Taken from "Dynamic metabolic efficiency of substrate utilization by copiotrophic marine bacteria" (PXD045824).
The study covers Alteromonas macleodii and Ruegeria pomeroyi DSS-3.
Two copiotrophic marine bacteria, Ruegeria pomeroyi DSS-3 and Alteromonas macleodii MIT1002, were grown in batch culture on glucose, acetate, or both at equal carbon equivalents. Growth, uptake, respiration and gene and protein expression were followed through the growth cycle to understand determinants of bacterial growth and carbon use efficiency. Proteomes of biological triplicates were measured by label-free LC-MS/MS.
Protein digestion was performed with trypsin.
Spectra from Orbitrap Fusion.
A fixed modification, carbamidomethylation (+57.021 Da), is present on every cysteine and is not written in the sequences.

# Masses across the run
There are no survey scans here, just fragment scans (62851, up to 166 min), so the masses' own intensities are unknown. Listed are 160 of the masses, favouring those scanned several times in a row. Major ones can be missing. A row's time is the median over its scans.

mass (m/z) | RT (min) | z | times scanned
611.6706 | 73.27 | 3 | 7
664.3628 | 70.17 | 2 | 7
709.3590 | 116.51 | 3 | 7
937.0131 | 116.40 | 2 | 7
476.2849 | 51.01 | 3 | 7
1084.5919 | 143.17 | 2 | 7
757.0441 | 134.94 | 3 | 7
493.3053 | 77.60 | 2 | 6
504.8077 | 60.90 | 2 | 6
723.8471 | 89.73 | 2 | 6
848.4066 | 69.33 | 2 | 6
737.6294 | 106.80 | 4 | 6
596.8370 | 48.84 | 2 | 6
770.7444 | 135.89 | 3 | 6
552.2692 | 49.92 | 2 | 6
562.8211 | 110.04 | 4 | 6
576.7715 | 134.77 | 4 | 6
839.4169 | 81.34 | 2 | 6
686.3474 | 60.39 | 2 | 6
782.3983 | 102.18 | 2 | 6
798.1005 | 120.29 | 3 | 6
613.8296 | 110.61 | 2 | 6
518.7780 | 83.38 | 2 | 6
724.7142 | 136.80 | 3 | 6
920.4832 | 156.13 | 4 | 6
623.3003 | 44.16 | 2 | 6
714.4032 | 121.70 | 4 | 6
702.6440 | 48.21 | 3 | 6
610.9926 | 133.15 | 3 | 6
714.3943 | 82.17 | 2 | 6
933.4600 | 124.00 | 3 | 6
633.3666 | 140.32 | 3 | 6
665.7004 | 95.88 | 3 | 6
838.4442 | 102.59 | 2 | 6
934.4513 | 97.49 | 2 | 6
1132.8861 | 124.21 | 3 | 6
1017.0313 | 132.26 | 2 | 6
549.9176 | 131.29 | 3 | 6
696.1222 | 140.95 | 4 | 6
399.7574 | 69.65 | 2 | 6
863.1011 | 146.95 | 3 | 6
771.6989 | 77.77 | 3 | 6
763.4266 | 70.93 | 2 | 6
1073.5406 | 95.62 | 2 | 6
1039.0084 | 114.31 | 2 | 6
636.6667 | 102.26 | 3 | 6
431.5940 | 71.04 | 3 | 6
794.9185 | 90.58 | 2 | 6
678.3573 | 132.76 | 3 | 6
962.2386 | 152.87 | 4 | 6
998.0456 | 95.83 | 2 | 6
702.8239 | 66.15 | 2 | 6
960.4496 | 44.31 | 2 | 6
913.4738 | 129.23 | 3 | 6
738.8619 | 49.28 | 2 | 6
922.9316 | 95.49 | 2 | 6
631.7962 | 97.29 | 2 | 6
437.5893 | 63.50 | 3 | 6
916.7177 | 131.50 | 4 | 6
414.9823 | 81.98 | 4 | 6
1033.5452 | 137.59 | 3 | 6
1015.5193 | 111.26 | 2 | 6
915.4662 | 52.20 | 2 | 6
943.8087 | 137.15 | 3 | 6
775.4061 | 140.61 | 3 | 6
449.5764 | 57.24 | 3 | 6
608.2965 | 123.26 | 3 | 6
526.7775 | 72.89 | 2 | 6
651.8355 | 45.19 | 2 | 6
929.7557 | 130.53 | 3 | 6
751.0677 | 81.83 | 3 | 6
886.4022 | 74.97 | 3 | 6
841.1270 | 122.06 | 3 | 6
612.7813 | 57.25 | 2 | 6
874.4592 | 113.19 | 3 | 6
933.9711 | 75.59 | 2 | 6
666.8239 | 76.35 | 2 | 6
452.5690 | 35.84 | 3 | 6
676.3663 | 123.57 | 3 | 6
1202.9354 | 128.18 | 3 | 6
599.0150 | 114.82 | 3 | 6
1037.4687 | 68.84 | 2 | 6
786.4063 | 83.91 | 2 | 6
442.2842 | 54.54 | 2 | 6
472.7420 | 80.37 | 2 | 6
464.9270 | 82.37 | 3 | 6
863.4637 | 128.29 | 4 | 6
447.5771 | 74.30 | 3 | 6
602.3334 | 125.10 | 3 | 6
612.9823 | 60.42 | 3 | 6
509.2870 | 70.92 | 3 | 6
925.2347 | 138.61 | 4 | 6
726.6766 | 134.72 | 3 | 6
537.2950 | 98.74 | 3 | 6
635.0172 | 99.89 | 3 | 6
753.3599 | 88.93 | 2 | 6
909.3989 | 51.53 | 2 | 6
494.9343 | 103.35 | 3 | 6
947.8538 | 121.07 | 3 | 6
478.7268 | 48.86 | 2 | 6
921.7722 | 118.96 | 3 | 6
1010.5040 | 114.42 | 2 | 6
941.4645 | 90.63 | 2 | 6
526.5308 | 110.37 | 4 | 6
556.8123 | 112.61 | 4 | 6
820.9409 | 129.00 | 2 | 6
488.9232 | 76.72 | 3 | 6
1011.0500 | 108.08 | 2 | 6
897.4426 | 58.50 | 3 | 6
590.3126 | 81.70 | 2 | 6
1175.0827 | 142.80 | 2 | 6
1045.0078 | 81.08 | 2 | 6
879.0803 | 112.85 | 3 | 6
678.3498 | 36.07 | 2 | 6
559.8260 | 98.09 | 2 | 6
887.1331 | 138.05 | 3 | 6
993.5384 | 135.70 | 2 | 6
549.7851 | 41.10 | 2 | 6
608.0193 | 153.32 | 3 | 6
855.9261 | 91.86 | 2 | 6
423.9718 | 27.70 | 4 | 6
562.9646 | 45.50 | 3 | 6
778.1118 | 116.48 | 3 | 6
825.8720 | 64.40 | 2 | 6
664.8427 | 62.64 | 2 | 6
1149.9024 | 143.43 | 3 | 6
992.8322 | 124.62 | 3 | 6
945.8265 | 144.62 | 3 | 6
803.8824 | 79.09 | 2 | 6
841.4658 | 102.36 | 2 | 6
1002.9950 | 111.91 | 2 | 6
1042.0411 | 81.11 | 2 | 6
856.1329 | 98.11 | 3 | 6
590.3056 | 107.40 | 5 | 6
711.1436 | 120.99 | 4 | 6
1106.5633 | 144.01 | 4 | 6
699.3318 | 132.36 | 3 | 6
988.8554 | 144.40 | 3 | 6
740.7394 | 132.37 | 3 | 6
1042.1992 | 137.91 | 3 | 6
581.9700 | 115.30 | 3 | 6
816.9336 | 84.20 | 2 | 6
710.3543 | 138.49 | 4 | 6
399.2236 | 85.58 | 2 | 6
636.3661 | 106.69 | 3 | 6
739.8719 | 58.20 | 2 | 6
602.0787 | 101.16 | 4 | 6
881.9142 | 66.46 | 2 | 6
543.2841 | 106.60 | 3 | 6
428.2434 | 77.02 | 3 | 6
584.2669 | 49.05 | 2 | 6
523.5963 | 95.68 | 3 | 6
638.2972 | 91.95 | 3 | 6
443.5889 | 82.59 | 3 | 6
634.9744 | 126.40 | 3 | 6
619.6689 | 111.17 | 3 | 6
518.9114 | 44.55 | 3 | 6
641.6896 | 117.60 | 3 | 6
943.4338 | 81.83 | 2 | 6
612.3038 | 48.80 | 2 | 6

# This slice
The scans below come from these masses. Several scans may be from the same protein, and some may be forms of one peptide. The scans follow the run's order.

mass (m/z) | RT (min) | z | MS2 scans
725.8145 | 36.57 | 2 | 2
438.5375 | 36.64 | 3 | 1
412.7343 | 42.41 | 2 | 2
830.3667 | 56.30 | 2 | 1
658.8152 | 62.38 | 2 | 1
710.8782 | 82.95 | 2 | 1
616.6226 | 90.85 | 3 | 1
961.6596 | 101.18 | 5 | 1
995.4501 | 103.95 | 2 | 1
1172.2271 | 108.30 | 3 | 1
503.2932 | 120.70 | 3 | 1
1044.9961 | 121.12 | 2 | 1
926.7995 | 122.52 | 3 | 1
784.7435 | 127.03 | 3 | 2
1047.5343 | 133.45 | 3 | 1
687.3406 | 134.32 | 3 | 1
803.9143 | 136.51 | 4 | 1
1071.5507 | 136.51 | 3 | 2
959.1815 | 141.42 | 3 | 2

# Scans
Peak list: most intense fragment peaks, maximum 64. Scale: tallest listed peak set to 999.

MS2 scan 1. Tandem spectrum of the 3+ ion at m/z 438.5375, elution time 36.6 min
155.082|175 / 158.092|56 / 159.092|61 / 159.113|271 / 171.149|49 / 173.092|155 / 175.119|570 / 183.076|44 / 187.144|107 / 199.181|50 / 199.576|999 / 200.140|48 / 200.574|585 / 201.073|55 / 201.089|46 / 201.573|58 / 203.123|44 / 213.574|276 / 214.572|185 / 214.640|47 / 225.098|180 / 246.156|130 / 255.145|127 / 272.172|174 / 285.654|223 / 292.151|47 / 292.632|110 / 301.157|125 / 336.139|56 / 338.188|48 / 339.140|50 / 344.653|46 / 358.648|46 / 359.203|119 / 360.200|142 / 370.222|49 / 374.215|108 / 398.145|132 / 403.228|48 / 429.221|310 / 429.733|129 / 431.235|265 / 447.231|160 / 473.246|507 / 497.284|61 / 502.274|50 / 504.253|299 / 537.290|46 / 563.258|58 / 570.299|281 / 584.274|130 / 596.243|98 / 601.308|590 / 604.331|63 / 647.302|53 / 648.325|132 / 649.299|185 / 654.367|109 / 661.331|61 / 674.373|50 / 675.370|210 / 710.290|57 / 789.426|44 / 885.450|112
Candidate: SHNSWTQNSPR
Assignment confidence: almost certain
Source protein: Oxidoreductase, molybdopterin-binding protein (SPO1845, Q5LSC3)
Identified fragments: 158.092 = y1-NH3 | 159.092 = imm. W | 175.119 = y1 | 225.098 = b2 | 255.145 = y2-NH3 | 272.172 = y2 | 292.151 = y5-H2O²⁺ | 301.157 = y5²⁺ | 339.140 = b3 | 359.203 = y3 | 473.246 = y4 | 584.274 = y5-NH3 | 601.308 = y5

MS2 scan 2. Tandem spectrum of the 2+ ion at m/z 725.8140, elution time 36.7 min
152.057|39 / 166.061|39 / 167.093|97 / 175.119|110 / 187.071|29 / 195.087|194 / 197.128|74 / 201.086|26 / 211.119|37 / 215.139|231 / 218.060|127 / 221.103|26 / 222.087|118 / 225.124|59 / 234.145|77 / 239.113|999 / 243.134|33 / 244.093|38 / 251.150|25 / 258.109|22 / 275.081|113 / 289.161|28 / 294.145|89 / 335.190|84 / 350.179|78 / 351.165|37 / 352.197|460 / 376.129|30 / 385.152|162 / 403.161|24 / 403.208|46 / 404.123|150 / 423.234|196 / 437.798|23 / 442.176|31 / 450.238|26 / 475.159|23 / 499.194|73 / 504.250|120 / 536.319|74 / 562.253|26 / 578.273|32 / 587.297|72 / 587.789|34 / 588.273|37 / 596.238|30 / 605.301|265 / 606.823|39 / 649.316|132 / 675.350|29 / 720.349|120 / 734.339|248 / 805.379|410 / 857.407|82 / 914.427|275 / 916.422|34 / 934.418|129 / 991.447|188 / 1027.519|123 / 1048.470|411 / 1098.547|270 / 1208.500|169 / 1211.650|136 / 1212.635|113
Candidate: ELCGGEAETTNNR
Assignment confidence: almost certain
Source protein: Ribonuclease H (rnhA, Q5LNJ2)
Identified fragments: 175.119 = y1 | 215.139 = a2 | 225.124 = b2-H2O | 243.134 = b2 | 244.093 = int(GGE) | 258.109 = int(GEA) | 275.081 = int(CGG) | 289.161 = y2 | 385.152 = b3-H2O | 403.161 = b3 | 403.208 = y3 | 404.123 = int(CGGE) | 442.176 = b4-H2O | 499.194 = b5-H2O | 504.250 = y4 | 587.297 = y5-H2O | 588.273 = y5-NH3 | 596.238 = y11-NH3²⁺ | 605.301 = y5 | 734.339 = y6 | 805.379 = y7 | 916.422 = y8-H2O | 934.418 = y8 | 991.447 = y9 | 1048.470 = y10 | 1208.500 = y11
Probable co-eluting peptide: THIALGHAAQDTSK (2+), giving 234.145 = y2 | 239.113 = b2 | 335.190 = y3 | 352.197 = b3 | 423.234 = b4 | 536.319 = b5 | 649.316 = y6 | 720.349 = y7 | 857.407 = y8 | 914.427 = y9 | 1027.519 = y10 | 1098.547 = y11

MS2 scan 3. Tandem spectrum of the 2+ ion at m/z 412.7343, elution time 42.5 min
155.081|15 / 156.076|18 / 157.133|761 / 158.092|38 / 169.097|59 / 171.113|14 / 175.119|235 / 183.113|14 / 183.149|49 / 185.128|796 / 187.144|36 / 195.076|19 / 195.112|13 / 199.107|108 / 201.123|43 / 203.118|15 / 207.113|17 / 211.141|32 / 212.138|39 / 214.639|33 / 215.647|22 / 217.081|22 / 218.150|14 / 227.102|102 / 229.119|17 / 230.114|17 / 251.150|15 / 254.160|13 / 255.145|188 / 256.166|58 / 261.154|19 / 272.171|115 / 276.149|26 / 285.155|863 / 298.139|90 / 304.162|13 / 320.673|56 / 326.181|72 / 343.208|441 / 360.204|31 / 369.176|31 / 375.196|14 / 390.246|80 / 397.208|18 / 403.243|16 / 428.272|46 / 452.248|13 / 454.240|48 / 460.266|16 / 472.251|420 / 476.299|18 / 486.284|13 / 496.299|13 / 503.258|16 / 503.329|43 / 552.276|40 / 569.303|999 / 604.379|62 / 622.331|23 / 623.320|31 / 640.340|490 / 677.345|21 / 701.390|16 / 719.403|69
Candidate: ALAPEAPR
Assignment confidence: almost certain
Source protein: Uncharacterized protein (SPO1128, Q5LUC6)
Identified fragments: 157.133 = a2 | 158.092 = y1-NH3 | 169.097 = int(AP) | 175.119 = y1 | 185.128 = b2 | 199.107 = int(PE-CO) | 227.102 = int(PE) | 254.160 = y2-H2O | 255.145 = y2-NH3 | 256.166 = b3 | 272.171 = y2 | 276.149 = y5-H2O²⁺ | 285.155 = y5²⁺ | 298.139 = int(APE) | 320.673 = y6²⁺ | 326.181 = y3-NH3 | 343.208 = y3 | 369.176 = int(APEA) | 454.240 = y4-H2O | 472.251 = y4 | 552.276 = y5-NH3 | 569.303 = y5 | 622.331 = y6-H2O | 640.340 = y6

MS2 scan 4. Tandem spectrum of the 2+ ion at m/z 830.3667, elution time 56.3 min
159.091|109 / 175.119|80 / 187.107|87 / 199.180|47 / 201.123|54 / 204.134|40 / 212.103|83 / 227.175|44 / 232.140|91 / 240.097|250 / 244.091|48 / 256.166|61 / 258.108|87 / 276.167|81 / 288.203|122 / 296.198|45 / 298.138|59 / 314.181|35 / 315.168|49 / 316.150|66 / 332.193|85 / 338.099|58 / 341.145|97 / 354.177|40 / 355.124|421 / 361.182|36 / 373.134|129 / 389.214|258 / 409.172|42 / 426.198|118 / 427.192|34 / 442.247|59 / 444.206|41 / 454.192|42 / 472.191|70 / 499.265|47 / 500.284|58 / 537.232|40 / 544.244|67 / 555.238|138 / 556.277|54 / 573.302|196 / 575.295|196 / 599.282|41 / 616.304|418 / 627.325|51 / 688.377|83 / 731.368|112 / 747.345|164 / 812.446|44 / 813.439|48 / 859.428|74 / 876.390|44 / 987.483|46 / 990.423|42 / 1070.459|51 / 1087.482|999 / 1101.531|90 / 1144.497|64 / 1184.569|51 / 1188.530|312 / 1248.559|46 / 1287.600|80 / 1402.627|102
Candidate: EQDVTPNEMPGTEGR
Assignment confidence: almost certain
Source protein: Cupin type-2 domain-containing protein (SPO0876, Q5LV26)
Identified fragments: 175.119 = y1 | 201.123 = int(VT) | 212.103 = int(PN) | 232.140 = y2 | 240.097 = b2-H2O | 244.091 = int(QD) | 258.108 = b2 | 298.138 = int(DVT-H2O) | 316.150 = int(DVT) | 341.145 = int(PNE) | 355.124 = b3-H2O | 361.182 = y3 | 373.134 = b3 | 444.206 = int(QDVT) | 454.192 = b4-H2O | 544.244 = y10²⁺ | 555.238 = b5-H2O | 599.282 = y6-NH3 | 616.304 = y6 | 747.345 = y7 | 876.390 = y8 | 990.423 = y9 | 1070.459 = y10-NH3 | 1087.482 = y10 | 1188.530 = y11 | 1287.600 = y12 | 1402.627 = y13
Probable co-eluting peptide: LLSVM(+15.99)NQQGTPAETR (2+), giving 227.175 = b2 | 276.167 = y2 | 573.302 = y5 | 731.368 = y7 | 859.428 = y8 | 987.483 = y9 | 1101.531 = y10 | 1248.559 = y11

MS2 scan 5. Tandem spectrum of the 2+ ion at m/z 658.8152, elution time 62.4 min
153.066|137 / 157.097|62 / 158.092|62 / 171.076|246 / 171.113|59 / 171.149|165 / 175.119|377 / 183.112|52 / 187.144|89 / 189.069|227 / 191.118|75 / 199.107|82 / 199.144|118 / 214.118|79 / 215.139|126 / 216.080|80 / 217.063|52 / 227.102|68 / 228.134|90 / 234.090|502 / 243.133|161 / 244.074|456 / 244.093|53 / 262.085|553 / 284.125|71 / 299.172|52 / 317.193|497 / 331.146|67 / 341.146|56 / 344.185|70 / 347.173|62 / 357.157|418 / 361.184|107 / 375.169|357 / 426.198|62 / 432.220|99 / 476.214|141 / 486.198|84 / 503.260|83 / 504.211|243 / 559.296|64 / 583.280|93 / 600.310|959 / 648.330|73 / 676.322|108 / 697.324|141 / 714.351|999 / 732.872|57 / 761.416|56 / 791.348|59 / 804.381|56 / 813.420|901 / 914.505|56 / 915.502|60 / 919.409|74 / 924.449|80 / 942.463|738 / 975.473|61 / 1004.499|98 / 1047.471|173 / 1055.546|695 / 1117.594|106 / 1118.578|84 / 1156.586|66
Candidate: CTLEVNPADAAR
Assignment confidence: almost certain
Source protein: Oxidoreductase, molybdopterin-binding protein (SPO1845, Q5LSC3)
Identified fragments: 158.092 = y1-NH3 | 175.119 = y1 | 187.144 = int(TL-CO) | 214.118 = int(VN) | 215.139 = int(TL) | 234.090 = a2 | 243.133 = int(LE) | 244.074 = b2-H2O | 262.085 = b2 | 284.125 = int(PAD) | 317.193 = y3 | 347.173 = a3 | 357.157 = b3-H2O | 375.169 = b3 | 426.198 = int(PADAA) | 432.220 = y4 | 476.214 = a4 | 486.198 = b4-H2O | 503.260 = y5 | 504.211 = b4 | 583.280 = y6-NH3 | 600.310 = y6 | 697.324 = y7-NH3 | 714.351 = y7 | 813.420 = y8 | 924.449 = y9-H2O | 942.463 = y9 | 1055.546 = y10 | 1156.586 = y11

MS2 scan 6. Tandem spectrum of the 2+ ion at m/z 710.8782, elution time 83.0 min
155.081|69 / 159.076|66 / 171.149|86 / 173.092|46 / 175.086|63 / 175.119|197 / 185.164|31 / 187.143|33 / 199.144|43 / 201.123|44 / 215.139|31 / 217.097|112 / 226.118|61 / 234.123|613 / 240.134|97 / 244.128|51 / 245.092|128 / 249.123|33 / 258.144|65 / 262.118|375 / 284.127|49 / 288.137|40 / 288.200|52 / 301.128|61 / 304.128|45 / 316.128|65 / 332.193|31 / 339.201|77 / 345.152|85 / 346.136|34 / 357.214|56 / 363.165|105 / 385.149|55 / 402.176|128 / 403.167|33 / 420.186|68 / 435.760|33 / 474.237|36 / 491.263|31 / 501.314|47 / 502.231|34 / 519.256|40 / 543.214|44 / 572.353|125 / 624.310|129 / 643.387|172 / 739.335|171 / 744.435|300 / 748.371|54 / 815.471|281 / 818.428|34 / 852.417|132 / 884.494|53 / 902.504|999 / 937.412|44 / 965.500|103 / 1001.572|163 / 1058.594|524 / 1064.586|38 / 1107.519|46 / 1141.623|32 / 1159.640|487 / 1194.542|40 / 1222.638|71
Candidate: NFTGVSATAANVIR
Assignment confidence: almost certain
Source protein: Lipopolysaccharide core biosynthesis mannosyltransferase (lpcC, Q5LPP7)
Identified fragments: 155.081 = int(AT-H2O) | 159.076 = int(TG) | 173.092 = int(AT) | 175.119 = y1 | 226.118 = int(GVS-H2O) | 234.123 = a2 | 240.134 = int(TGV-H2O) | 244.128 = int(GVS) | 245.092 = b2-NH3 | 249.123 = int(FT) | 258.144 = int(TGV) | 262.118 = b2 | 288.200 = y2 | 345.152 = b3-H2O | 346.136 = b3-NH3 | 363.165 = b3 | 402.176 = b4-H2O | 420.186 = b4 | 491.263 = a5 | 501.314 = y4 | 502.231 = b5-NH3 | 519.256 = b5 | 572.353 = y5 | 643.387 = y6 | 744.435 = y7 | 815.471 = y8 | 884.494 = y9-H2O | 902.504 = y9 | 1001.572 = y10 | 1058.594 = y11 | 1141.623 = y12-H2O | 1159.640 = y12

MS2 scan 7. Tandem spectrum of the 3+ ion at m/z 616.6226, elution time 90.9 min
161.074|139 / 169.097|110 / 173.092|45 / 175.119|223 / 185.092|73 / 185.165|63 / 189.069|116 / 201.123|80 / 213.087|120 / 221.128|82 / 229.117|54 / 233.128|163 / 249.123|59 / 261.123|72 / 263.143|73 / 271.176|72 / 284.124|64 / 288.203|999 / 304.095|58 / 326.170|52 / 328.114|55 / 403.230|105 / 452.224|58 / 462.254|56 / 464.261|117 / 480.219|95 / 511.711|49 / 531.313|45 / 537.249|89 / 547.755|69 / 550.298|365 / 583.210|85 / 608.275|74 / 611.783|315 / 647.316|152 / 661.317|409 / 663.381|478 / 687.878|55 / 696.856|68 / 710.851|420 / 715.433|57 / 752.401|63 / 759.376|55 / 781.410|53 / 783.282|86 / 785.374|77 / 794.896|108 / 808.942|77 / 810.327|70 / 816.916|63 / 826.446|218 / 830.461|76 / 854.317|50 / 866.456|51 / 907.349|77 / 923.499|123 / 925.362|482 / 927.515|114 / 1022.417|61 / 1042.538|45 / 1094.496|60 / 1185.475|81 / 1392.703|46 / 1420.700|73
Candidate: AAAEHGASDDPYLFDLR
Assignment confidence: almost certain
Source protein: Uncharacterized protein (SPO1128, Q5LUC6)
Identified fragments: 175.119 = y1 | 185.092 = int(DP-CO) | 201.123 = int(DL-CO) | 213.087 = int(DP) | 229.117 = int(DL) | 233.128 = int(PY-CO) | 261.123 = int(PY) | 271.176 = y2-NH3 | 288.203 = y2 | 328.114 = int(DDP) | 403.230 = y3 | 452.224 = a5 | 462.254 = y7²⁺ | 480.219 = b5 | 511.711 = b11²⁺ | 550.298 = y4 | 608.275 = b7 | 663.381 = y5 | 826.446 = y6 | 907.349 = b10-H2O | 923.499 = y7 | 925.362 = b10 | 1022.417 = b11 | 1185.475 = b12

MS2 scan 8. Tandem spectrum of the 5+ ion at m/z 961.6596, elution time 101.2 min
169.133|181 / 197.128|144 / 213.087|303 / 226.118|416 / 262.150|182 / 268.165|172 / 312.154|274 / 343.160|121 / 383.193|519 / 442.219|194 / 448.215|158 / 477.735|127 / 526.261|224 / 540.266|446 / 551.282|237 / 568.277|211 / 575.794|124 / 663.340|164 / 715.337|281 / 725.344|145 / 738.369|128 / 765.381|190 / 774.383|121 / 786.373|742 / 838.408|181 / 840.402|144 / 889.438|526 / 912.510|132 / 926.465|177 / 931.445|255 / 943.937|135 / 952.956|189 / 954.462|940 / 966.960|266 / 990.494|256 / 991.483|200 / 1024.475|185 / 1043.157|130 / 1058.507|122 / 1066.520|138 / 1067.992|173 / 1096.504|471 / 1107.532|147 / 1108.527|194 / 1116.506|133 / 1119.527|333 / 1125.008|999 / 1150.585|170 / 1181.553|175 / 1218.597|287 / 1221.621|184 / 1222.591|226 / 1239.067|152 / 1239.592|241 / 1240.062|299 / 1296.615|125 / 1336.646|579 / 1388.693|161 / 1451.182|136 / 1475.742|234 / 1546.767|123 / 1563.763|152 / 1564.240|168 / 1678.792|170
Candidate: no reliable match

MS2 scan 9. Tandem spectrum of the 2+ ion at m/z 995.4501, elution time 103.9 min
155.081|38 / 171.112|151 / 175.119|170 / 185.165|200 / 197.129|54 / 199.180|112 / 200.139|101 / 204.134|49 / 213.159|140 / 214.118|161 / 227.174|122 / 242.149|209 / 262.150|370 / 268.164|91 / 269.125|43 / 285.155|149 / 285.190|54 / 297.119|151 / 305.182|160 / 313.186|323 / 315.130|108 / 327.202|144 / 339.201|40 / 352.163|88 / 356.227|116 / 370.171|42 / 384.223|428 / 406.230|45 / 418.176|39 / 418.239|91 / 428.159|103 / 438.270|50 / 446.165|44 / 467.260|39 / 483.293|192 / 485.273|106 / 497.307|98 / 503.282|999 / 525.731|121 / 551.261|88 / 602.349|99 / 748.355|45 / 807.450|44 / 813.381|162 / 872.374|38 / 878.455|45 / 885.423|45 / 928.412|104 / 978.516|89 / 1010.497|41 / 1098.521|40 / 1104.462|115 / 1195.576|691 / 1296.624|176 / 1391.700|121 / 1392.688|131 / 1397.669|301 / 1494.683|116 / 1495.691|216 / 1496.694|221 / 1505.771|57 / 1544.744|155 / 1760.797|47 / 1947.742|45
Candidate: EGGAMFTTPAVDYVGMTSR
Assignment confidence: highly likely
Source protein: Oxidoreductase, molybdopterin-binding protein (SPO1845, Q5LSC3)
Identified fragments: 175.119 = y1 | 262.150 = y2 | 268.164 = int(PAV) | 297.119 = b4-H2O | 315.130 = b4 | 418.176 = a5 | 428.159 = b5-H2O | 446.165 = b5 | 551.261 = y5 | 813.381 = y7 | 928.412 = y8 | 1098.521 = y10 | 1195.576 = y11 | 1296.624 = y12 | 1397.669 = y13 | 1544.744 = y14

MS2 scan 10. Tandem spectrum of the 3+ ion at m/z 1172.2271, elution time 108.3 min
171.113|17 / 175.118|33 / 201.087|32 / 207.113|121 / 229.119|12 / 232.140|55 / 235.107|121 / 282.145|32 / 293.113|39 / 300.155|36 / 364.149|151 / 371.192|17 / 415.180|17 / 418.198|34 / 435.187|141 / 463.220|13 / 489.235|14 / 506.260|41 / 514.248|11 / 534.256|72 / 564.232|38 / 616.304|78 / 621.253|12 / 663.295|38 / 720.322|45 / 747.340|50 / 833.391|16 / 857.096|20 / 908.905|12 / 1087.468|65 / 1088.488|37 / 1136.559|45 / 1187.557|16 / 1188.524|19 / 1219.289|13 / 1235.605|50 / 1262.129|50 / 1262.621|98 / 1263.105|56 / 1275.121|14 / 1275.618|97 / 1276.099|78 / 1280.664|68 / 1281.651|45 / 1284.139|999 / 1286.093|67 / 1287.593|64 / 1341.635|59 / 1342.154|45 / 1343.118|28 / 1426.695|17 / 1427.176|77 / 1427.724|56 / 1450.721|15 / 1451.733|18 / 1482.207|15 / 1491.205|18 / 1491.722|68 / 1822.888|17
Relative to scan 4, the neutral mass is about 1854.94 Da heavier. Shared peaks include that scan's y1, y2, y6, y7, y10, y11 and y12.
Candidate: AYEAVEGIDPPTPFVIREQDVTPNEMPGTEGR
Assignment confidence: almost certain
Source protein: Cupin type-2 domain-containing protein (SPO0876, Q5LV26)
Identified fragments: 171.113 = int(AV) | 175.118 = y1 | 201.087 = int(EA) | 207.113 = a2 | 229.119 = int(VE) | 232.140 = y2 | 235.107 = b2 | 282.145 = int(EAV-H2O) | 293.113 = int(YE) | 300.155 = int(EAV) | 364.149 = b3 | 415.180 = int(EGID) | 435.187 = b4 | 463.220 = int(YEAV) | 506.260 = a5 | 534.256 = b5 | 616.304 = y6 | 663.295 = b6 | 720.322 = b7 | 747.340 = y7 | 833.391 = b8 | 1087.468 = y10 | 1136.559 = y20²⁺ | 1188.524 = y11 | 1235.605 = y22²⁺ | 1275.121 = y23-H2O²⁺ | 1275.618 = y23-NH3²⁺ | 1284.139 = y23²⁺ | 1287.593 = y12 | 1341.635 = y24²⁺ | 1426.695 = y26²⁺ | 1482.207 = y27-H2O²⁺ | 1491.205 = y27²⁺

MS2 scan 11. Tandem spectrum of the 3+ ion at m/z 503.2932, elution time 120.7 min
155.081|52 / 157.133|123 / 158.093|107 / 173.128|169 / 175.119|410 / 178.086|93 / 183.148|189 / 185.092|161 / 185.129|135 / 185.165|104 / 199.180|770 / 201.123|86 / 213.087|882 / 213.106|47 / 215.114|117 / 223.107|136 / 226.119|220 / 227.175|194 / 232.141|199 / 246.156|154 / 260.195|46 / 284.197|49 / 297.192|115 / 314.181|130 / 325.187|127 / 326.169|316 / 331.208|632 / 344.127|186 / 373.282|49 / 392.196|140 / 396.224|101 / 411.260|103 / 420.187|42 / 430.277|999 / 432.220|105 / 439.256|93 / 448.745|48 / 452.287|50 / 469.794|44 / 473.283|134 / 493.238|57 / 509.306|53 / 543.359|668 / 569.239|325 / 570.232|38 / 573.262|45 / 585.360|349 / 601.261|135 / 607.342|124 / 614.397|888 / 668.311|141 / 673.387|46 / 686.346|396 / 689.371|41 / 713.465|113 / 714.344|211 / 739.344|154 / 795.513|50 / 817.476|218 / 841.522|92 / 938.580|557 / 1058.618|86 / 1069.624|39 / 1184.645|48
Candidate: LLPDMPGAVALVVGR
Assignment confidence: almost certain
Source protein: Lipopolysaccharide core biosynthesis mannosyltransferase (lpcC, Q5LPP7)
Identified fragments: 155.081 = int(PG) | 157.133 = int(AL-CO) | 158.093 = y1-NH3 | 175.119 = y1 | 185.092 = int(PD-CO) | 185.129 = int(AL) | 199.180 = a2 | 213.087 = int(PD) | 215.114 = y2-NH3 | 226.119 = int(PGA) | 227.175 = b2 | 232.141 = y2 | 284.197 = int(VAL) | 314.181 = y3-NH3 | 325.187 = int(PGAV) | 326.169 = int(LPD) | 331.208 = y3 | 344.127 = int(PDM) | 396.224 = int(PGAVA) | 411.260 = a4 | 430.277 = y4 | 439.256 = b4 | 469.794 = y10²⁺ | 509.306 = int(PGAVAL) | 543.359 = y5 | 569.239 = int(PDMPGA) | 614.397 = y6 | 689.371 = y14-NH3²⁺ | 713.465 = y7 | 841.522 = y9 | 938.580 = y10 | 1069.624 = y11 | 1184.645 = y12

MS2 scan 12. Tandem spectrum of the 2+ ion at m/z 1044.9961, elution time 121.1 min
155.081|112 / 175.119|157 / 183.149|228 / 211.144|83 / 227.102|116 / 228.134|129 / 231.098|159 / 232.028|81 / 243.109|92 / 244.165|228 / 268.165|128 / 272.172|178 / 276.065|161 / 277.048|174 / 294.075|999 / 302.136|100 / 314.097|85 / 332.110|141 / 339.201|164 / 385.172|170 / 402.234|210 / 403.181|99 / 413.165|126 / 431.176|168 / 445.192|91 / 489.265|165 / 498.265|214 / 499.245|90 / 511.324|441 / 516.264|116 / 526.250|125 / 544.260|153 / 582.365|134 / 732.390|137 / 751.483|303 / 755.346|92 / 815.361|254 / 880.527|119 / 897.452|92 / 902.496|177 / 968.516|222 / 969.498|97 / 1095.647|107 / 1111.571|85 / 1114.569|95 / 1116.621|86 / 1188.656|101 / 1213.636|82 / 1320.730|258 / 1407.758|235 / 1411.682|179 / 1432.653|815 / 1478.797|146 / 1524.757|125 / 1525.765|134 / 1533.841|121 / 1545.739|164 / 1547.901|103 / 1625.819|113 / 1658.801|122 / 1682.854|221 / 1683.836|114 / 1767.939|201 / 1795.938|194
Candidate: ESDVLLPWRDAELTGICD
Assignment confidence: almost certain
Source protein: Uncharacterized protein (SPO1128, Q5LUC6)
Identified fragments: 276.065 = y2-H2O | 294.075 = y2 | 302.136 = int(SDV) | 314.097 = b3-H2O | 332.110 = b3 | 403.181 = a4 | 413.165 = b4-H2O | 431.176 = b4 | 516.264 = a5 | 526.250 = b5-H2O | 544.260 = b5 | 755.346 = int(PWRDAE) | 1411.682 = b12 | 1432.653 = y12 | 1524.757 = b13 | 1525.765 = b13+i | 1545.739 = y13 | 1625.819 = b14 | 1658.801 = y14 | 1682.854 = b15 | 1795.938 = b16

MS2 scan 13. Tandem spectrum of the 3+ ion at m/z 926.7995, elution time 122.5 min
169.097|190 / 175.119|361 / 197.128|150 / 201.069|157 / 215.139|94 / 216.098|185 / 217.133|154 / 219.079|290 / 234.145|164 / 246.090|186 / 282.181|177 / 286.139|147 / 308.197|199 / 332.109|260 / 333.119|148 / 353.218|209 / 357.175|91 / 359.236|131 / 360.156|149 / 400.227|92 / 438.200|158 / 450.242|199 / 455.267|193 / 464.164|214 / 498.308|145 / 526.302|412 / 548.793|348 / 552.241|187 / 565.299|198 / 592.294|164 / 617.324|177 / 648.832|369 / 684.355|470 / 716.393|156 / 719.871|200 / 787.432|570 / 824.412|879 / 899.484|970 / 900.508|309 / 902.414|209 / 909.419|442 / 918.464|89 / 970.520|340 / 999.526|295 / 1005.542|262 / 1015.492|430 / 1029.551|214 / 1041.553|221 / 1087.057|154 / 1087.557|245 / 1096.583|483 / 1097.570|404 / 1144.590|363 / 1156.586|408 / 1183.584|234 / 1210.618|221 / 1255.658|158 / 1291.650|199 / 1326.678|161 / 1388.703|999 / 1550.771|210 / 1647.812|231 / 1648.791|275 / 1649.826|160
Candidate: NTVGYAPPIFAPPQDNPPEWEVIAR
Assignment confidence: highly likely
Source protein: Oxidoreductase, molybdopterin-binding protein (SPO1845, Q5LSC3)
Identified fragments: 175.119 = y1 | 216.098 = b2 | 308.197 = int(PPI) | 359.236 = y3 | 438.200 = int(PPQD) | 455.267 = int(PPIF) | 526.302 = int(PPIFA) | 548.793 = y9²⁺ | 552.241 = int(PPQDN) | 824.412 = y14²⁺ | 999.526 = y8 | 1087.057 = y19²⁺ | 1087.557 = y19²⁺+i | 1096.583 = y9 | 1210.618 = y10 | 1550.771 = y13 | 1647.812 = y14
Probable co-eluting peptide: MSMNPFDEIAVEEAIR (2+), giving 219.079 = b2 | 464.164 = b4 | 617.324 = y5 | 716.393 = y6 | 787.432 = y7 | 1029.551 = y9 | 1144.590 = y10 | 1291.650 = y11 | 1388.703 = y12

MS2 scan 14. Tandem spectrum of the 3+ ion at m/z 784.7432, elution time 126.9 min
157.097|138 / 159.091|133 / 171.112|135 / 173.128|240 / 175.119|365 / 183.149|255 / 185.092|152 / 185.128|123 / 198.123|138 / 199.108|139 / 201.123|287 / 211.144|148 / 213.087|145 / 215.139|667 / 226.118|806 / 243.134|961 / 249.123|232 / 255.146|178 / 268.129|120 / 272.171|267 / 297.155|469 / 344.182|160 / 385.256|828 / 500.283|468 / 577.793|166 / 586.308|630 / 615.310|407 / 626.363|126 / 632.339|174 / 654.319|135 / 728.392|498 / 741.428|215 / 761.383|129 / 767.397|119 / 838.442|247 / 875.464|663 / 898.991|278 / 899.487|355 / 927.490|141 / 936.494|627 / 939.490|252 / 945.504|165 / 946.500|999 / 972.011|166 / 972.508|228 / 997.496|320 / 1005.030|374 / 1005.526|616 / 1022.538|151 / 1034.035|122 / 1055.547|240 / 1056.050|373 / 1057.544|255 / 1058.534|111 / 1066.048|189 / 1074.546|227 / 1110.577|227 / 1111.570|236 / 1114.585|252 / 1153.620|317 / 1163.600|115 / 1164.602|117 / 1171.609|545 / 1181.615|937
Candidate: LETPDGRLDLAPQAFLDDLPR
Assignment confidence: almost certain
Source protein: Oxidoreductase, molybdopterin-binding protein (SPO1845, Q5LSC3)
Identified fragments: 171.112 = int(TP-CO) | 175.119 = y1 | 183.149 = int(LP-CO) | 185.092 = int(PD-CO) | 185.128 = int(LA) | 198.123 = int(PQ-CO) | 199.108 = int(TP) | 211.144 = int(LP) | 213.087 = int(PD) | 215.139 = a2 | 226.118 = int(PQ) | 243.134 = b2 | 255.146 = y2-NH3 | 272.171 = y2 | 297.155 = int(APQ) | 344.182 = b3 | 385.256 = y3 | 500.283 = y4 | 577.793 = y10-NH3²⁺ | 586.308 = y10²⁺ | 615.310 = y5 | 654.319 = int(PDGRLD) | 728.392 = y6 | 875.464 = y7 | 898.991 = y16²⁺ | 899.487 = y16²⁺+i | 946.500 = y8 | 997.496 = b9 | 1005.030 = y18²⁺ | 1005.526 = y18²⁺+i | 1055.547 = y19²⁺ | 1056.050 = y19²⁺+i | 1110.577 = b10 | 1153.620 = a11 | 1163.600 = b11-H2O | 1164.602 = b11-H2O+i | 1171.609 = y10 | 1181.615 = b11

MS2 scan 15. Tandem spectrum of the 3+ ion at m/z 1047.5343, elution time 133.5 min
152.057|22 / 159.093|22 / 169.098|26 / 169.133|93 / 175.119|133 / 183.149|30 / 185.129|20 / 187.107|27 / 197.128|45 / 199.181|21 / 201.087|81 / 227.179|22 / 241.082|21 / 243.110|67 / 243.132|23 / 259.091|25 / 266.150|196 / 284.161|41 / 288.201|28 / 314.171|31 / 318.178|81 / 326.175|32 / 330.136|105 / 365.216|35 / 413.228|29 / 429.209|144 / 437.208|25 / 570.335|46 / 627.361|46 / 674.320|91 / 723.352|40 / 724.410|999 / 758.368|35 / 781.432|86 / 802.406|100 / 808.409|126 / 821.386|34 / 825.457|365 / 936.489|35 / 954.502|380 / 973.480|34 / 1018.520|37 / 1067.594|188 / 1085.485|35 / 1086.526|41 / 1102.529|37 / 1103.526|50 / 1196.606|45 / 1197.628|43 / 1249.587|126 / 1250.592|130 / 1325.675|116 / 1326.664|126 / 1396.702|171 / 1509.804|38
Candidate: VSNQPLYNGEFPVSVLAEEIETPGPGQIR
Assignment confidence: almost certain
Source protein: Oxidoreductase, molybdopterin-binding protein (SPO1845, Q5LSC3)
Identified fragments: 169.098 = b2-H2O | 169.133 = int(PV-CO) | 175.119 = y1 | 185.129 = int(LA) | 187.107 = b2 | 197.128 = int(PV) | 201.087 = int(AE) | 241.082 = int(EE-H2O) | 243.110 = int(NQ) | 243.132 = int(EI) | 259.091 = int(EE) | 266.150 = int(PVS-H2O) | 284.161 = int(PVS) | 288.201 = y2 | 314.171 = int(LAE) | 413.228 = y8²⁺ | 429.209 = b4 | 570.335 = y5 | 627.361 = y6 | 724.410 = y7 | 802.406 = b7 | 825.457 = y8 | 936.489 = y9-H2O | 954.502 = y9 | 973.480 = b9 | 1067.594 = y10 | 1085.485 = b10-NH3 | 1102.529 = b10 | 1103.526 = b10+i | 1196.606 = y11 | 1249.587 = b11 | 1250.592 = b11+i | 1325.675 = y12 | 1396.702 = y13 | 1509.804 = y14

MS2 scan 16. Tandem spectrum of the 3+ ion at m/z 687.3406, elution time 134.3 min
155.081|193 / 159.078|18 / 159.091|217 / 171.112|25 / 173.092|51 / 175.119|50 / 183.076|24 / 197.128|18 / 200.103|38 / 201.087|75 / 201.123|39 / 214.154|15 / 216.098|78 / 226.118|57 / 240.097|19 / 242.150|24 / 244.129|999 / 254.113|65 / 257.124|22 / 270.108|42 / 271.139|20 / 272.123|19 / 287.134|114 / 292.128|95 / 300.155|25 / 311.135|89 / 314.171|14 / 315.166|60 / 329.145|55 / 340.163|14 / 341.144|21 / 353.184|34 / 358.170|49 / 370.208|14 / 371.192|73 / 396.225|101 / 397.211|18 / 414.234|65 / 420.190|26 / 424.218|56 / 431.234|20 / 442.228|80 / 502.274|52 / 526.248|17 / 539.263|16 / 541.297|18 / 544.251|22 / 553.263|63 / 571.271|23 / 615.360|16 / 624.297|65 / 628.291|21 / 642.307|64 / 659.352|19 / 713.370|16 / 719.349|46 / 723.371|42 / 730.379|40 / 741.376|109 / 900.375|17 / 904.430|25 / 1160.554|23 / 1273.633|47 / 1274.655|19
Candidate: EAAGIEAVYQQLWSQAAPGA
Assignment confidence: almost certain
Source protein: Lipopolysaccharide core biosynthesis mannosyltransferase (lpcC, Q5LPP7)
Identified fragments: 155.081 = int(PG) | 159.091 = imm. W | 171.112 = int(GI) | 173.092 = a2 | 183.076 = b2-H2O | 200.103 = int(QA) | 201.087 = b2 | 214.154 = int(QL-CO) | 216.098 = int(SQ) | 226.118 = y3-H2O | 242.150 = int(QL) | 244.129 = y3 | 254.113 = b3-H2O | 257.124 = int(QQ) | 271.139 = int(QAA) | 272.123 = b3 | 287.134 = int(SQA) | 292.128 = int(YQ) | 300.155 = int(GIE) | 311.135 = b4-H2O | 314.171 = int(IEA) | 315.166 = y4 | 329.145 = b4 | 358.170 = int(SQAA) | 370.208 = int(QQL) | 371.192 = int(AGIE) | 414.234 = a5 | 420.190 = int(YQQ) | 424.218 = b5-H2O | 442.228 = b5 | 553.263 = b6-H2O | 571.271 = b6 | 624.297 = b7-H2O | 642.307 = b7 | 723.371 = b8-H2O | 741.376 = b8 | 904.430 = b9 | 1160.554 = b11 | 1273.633 = b12

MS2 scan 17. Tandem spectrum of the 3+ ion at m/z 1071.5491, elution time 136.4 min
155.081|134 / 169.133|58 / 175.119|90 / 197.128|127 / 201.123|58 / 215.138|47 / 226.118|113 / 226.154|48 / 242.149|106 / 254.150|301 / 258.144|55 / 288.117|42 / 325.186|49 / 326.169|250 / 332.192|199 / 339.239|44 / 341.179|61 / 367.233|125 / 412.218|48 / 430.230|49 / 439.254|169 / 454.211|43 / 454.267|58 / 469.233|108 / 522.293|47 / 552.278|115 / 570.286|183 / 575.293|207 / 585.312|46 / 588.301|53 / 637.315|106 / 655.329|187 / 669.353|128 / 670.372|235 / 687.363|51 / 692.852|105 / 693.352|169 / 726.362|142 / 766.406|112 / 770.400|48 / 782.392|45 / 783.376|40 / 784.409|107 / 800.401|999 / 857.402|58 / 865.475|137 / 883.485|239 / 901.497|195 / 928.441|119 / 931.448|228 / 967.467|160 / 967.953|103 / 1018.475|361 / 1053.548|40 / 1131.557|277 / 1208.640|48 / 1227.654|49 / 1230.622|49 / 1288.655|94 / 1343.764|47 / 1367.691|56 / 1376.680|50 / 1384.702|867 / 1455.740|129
Candidate: VTSAAGTVTLPVEITDAMAPGVLSMPQGWGQK
Assignment confidence: highly likely
Source protein: Oxidoreductase, molybdopterin-binding protein (SPO1845, Q5LSC3)
Identified fragments: 155.081 = int(PG) | 169.133 = int(PV-CO) | 197.128 = int(PV) | 201.123 = b2 | 215.138 = int(TL) | 226.118 = int(PQ) | 254.150 = int(PGV) | 258.144 = y2-NH3 | 288.117 = int(TDA) | 325.186 = int(APGV) | 326.169 = int(PVE) | 332.192 = y3 | 341.179 = b4-H2O | 367.233 = int(PGVL) | 412.218 = b5-H2O | 430.230 = b5 | 439.254 = int(LPVE) | 454.267 = int(PGVLS) | 469.233 = b6-H2O | 570.286 = b7-H2O | 575.293 = y5 | 588.301 = b7 | 655.329 = int(PVEITD) | 669.353 = b8-H2O | 687.363 = b8 | 692.852 = y13²⁺ | 693.352 = y13²⁺+i | 770.400 = b9-H2O | 783.376 = y7-NH3 | 800.401 = y7 | 883.485 = b10-H2O | 901.497 = b10 | 928.441 = y18-H2O²⁺ | 931.448 = y8 | 1018.475 = y9 | 1131.557 = y10 | 1208.640 = b13-H2O | 1230.622 = y11 | 1367.691 = y13-NH3 | 1384.702 = y13 | 1455.740 = y14

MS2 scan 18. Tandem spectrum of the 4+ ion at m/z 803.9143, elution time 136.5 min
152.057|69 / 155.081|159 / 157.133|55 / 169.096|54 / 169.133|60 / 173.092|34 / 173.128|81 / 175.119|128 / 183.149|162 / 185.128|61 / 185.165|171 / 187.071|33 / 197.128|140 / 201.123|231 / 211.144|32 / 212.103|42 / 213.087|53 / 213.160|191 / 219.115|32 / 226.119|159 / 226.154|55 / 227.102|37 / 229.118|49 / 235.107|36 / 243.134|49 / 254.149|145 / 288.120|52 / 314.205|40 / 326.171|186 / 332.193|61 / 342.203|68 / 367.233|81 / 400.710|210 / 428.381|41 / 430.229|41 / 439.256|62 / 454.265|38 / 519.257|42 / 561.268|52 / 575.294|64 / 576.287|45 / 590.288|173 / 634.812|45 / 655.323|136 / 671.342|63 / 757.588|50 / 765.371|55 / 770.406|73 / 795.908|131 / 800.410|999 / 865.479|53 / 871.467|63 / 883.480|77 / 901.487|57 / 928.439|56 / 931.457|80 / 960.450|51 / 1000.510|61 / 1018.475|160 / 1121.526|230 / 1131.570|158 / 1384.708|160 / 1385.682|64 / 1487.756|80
Same neutral mass as scan 17, in a different charge state and at about the same time. Recurring here: scan 17's b10, y3, y5, y7, y8, y9, y10 and y13.
Candidate: VTSAAGTVTLPVEITDAMAPGVLSMPQGWGQK
Assignment confidence: highly likely
Source protein: Oxidoreductase, molybdopterin-binding protein (SPO1845, Q5LSC3)
Identified fragments: 173.128 = a2 | 201.123 = b2 | 226.119 = int(APG) | 254.149 = int(PGV) | 288.120 = int(TDA) | 326.171 = int(PVE) | 332.193 = y3 | 342.203 = int(VEI) | 367.233 = int(PGVL) | 400.710 = y7²⁺ | 430.229 = b5 | 439.256 = int(LPVE) | 454.265 = int(PGVLS) | 575.294 = y5 | 770.406 = b9-H2O | 800.410 = y7 | 883.480 = b10-H2O | 901.487 = b10 | 928.439 = y18-H2O²⁺ | 931.457 = y8 | 1018.475 = y9 | 1131.570 = y10 | 1384.708 = y13

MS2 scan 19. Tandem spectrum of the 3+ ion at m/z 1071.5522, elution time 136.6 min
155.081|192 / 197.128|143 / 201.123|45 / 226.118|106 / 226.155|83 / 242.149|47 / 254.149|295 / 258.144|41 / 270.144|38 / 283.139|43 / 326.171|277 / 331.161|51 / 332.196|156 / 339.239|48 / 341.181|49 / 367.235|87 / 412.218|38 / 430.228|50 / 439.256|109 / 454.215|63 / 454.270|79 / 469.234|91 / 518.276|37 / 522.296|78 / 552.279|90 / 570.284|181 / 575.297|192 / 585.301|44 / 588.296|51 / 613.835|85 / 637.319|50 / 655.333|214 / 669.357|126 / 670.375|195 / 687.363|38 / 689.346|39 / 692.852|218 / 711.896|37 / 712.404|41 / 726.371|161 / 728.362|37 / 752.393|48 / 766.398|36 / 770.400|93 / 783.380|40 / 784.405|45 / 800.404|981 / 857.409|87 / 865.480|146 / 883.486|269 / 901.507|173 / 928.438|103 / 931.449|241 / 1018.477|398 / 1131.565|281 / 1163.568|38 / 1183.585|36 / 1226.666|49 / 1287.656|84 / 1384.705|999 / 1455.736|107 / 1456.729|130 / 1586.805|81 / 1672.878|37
The same neutral mass as scan 18, at another charge and at about the same time. The peaks in common include scan 18's b10, y3, y5, y7, y8, y9, y10 and y13.
Candidate: VTSAAGTVTLPVEITDAMAPGVLSMPQGWGQK
Assignment confidence: almost certain
Source protein: Oxidoreductase, molybdopterin-binding protein (SPO1845, Q5LSC3)
Identified fragments: 155.081 = int(PG) | 197.128 = int(PV) | 201.123 = b2 | 226.118 = int(PQ) | 254.149 = int(PGV) | 258.144 = y2-NH3 | 270.144 = b3-H2O | 283.139 = int(PQG) | 326.171 = int(PVE) | 331.161 = int(TSAA) | 332.196 = y3 | 341.181 = b4-H2O | 367.235 = int(PGVL) | 412.218 = b5-H2O | 430.228 = b5 | 439.256 = int(LPVE) | 469.234 = b6-H2O | 518.276 = y4 | 570.284 = b7-H2O | 575.297 = y5 | 588.296 = b7 | 655.333 = int(PVEITD) | 669.357 = b8-H2O | 687.363 = b8 | 692.852 = y13²⁺ | 728.362 = y14²⁺ | 770.400 = b9-H2O | 783.380 = y7-NH3 | 800.404 = y7 | 883.486 = b10-H2O | 901.507 = b10 | 928.438 = y18-H2O²⁺ | 931.449 = y8 | 1018.477 = y9 | 1131.565 = y10 | 1226.666 = b13 | 1287.656 = y12 | 1384.705 = y13 | 1455.736 = y14 | 1456.729 = y14+i | 1586.805 = y15

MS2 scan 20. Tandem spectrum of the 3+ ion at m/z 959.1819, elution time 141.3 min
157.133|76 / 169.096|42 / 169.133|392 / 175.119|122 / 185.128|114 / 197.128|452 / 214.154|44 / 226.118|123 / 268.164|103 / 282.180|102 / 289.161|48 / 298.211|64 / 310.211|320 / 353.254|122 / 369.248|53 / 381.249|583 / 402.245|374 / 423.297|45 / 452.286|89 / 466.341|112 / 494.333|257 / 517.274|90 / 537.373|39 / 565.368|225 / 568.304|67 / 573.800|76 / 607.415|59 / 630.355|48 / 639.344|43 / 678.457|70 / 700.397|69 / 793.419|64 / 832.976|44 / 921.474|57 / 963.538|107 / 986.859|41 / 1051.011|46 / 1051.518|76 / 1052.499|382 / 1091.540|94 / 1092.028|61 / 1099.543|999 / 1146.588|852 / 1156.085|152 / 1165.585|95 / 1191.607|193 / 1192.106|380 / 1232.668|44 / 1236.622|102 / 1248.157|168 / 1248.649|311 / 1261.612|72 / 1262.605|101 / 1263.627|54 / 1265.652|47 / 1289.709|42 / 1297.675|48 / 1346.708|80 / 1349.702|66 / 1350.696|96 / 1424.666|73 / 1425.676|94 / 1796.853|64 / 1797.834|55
Candidate: unidentified

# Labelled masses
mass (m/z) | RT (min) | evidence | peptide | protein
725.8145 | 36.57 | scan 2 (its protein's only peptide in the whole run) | ELCGGEAETTNNR | rnhA (rests on one peptide)
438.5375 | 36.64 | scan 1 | SHNSWTQNSPR | Oxidoreductase, molybdopterin-binding protein (Q5LSC3)
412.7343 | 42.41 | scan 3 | ALAPEAPR | Uncharacterized protein (Q5LUC6)
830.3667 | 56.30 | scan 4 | EQDVTPNEMPGTEGR | Cupin type-2 domain-containing protein (Q5LV26)
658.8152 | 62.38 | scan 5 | CTLEVNPADAAR | Oxidoreductase, molybdopterin-binding protein (Q5LSC3)
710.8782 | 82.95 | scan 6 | NFTGVSATAANVIR | lpcC
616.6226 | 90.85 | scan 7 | AAAEHGASDDPYLFDLR | Uncharacterized protein (Q5LUC6)
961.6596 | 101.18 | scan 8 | unlabelled | -
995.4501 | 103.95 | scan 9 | EGGAMFTTPAVDYVGMTSR | Oxidoreductase, molybdopterin-binding protein (Q5LSC3)
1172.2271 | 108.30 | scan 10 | AYEAVEGIDPPTPFVIREQDVTPNEMPGTEGR | Cupin type-2 domain-containing protein (Q5LV26)
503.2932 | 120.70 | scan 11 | LLPDMPGAVALVVGR | lpcC
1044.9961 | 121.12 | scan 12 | ESDVLLPWRDAELTGICD | Uncharacterized protein (Q5LUC6)
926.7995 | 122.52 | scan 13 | NTVGYAPPIFAPPQDNPPEWEVIAR | Oxidoreductase, molybdopterin-binding protein (Q5LSC3)
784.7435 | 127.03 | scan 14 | LETPDGRLDLAPQAFLDDLPR | Oxidoreductase, molybdopterin-binding protein (Q5LSC3)
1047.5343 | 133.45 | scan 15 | VSNQPLYNGEFPVSVLAEEIETPGPGQIR | Oxidoreductase, molybdopterin-binding protein (Q5LSC3)
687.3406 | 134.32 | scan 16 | EAAGIEAVYQQLWSQAAPGA | lpcC
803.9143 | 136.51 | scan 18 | VTSAAGTVTLPVEITDAMAPGVLSMPQGWGQK | Oxidoreductase, molybdopterin-binding protein (Q5LSC3)
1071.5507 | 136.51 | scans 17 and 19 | VTSAAGTVTLPVEITDAMAPGVLSMPQGWGQK | Oxidoreductase, molybdopterin-binding protein (Q5LSC3)
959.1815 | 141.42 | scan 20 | unlabelled | -

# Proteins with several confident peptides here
- Scans 1, 5, 9, 13, 14, 15, 17, 18 and 19: 7 peptides of Oxidoreductase, molybdopterin-binding protein (SPO1845, Q5LSC3). These scans cover residues 332-350, 364-392, 461-485, 542-562, 586-596, 604-615 and 626-657 of its 700 residues.
- Scans 3, 7 and 12: 3 peptides of Uncharacterized protein (SPO1128, Q5LUC6). These scans cover residues 178-194, 219-226 and 249-266 of its 266 residues.
- Scans 4 and 10: 2 peptides of Cupin type-2 domain-containing protein (SPO0876, Q5LV26). These scans cover residues 144-175 of its 275 residues.
- Scans 6, 11 and 16: 3 peptides of Lipopolysaccharide core biosynthesis mannosyltransferase (lpcC, Q5LPP7). These scans cover residues 12-25, 186-200 and 332-351 of its 351 residues.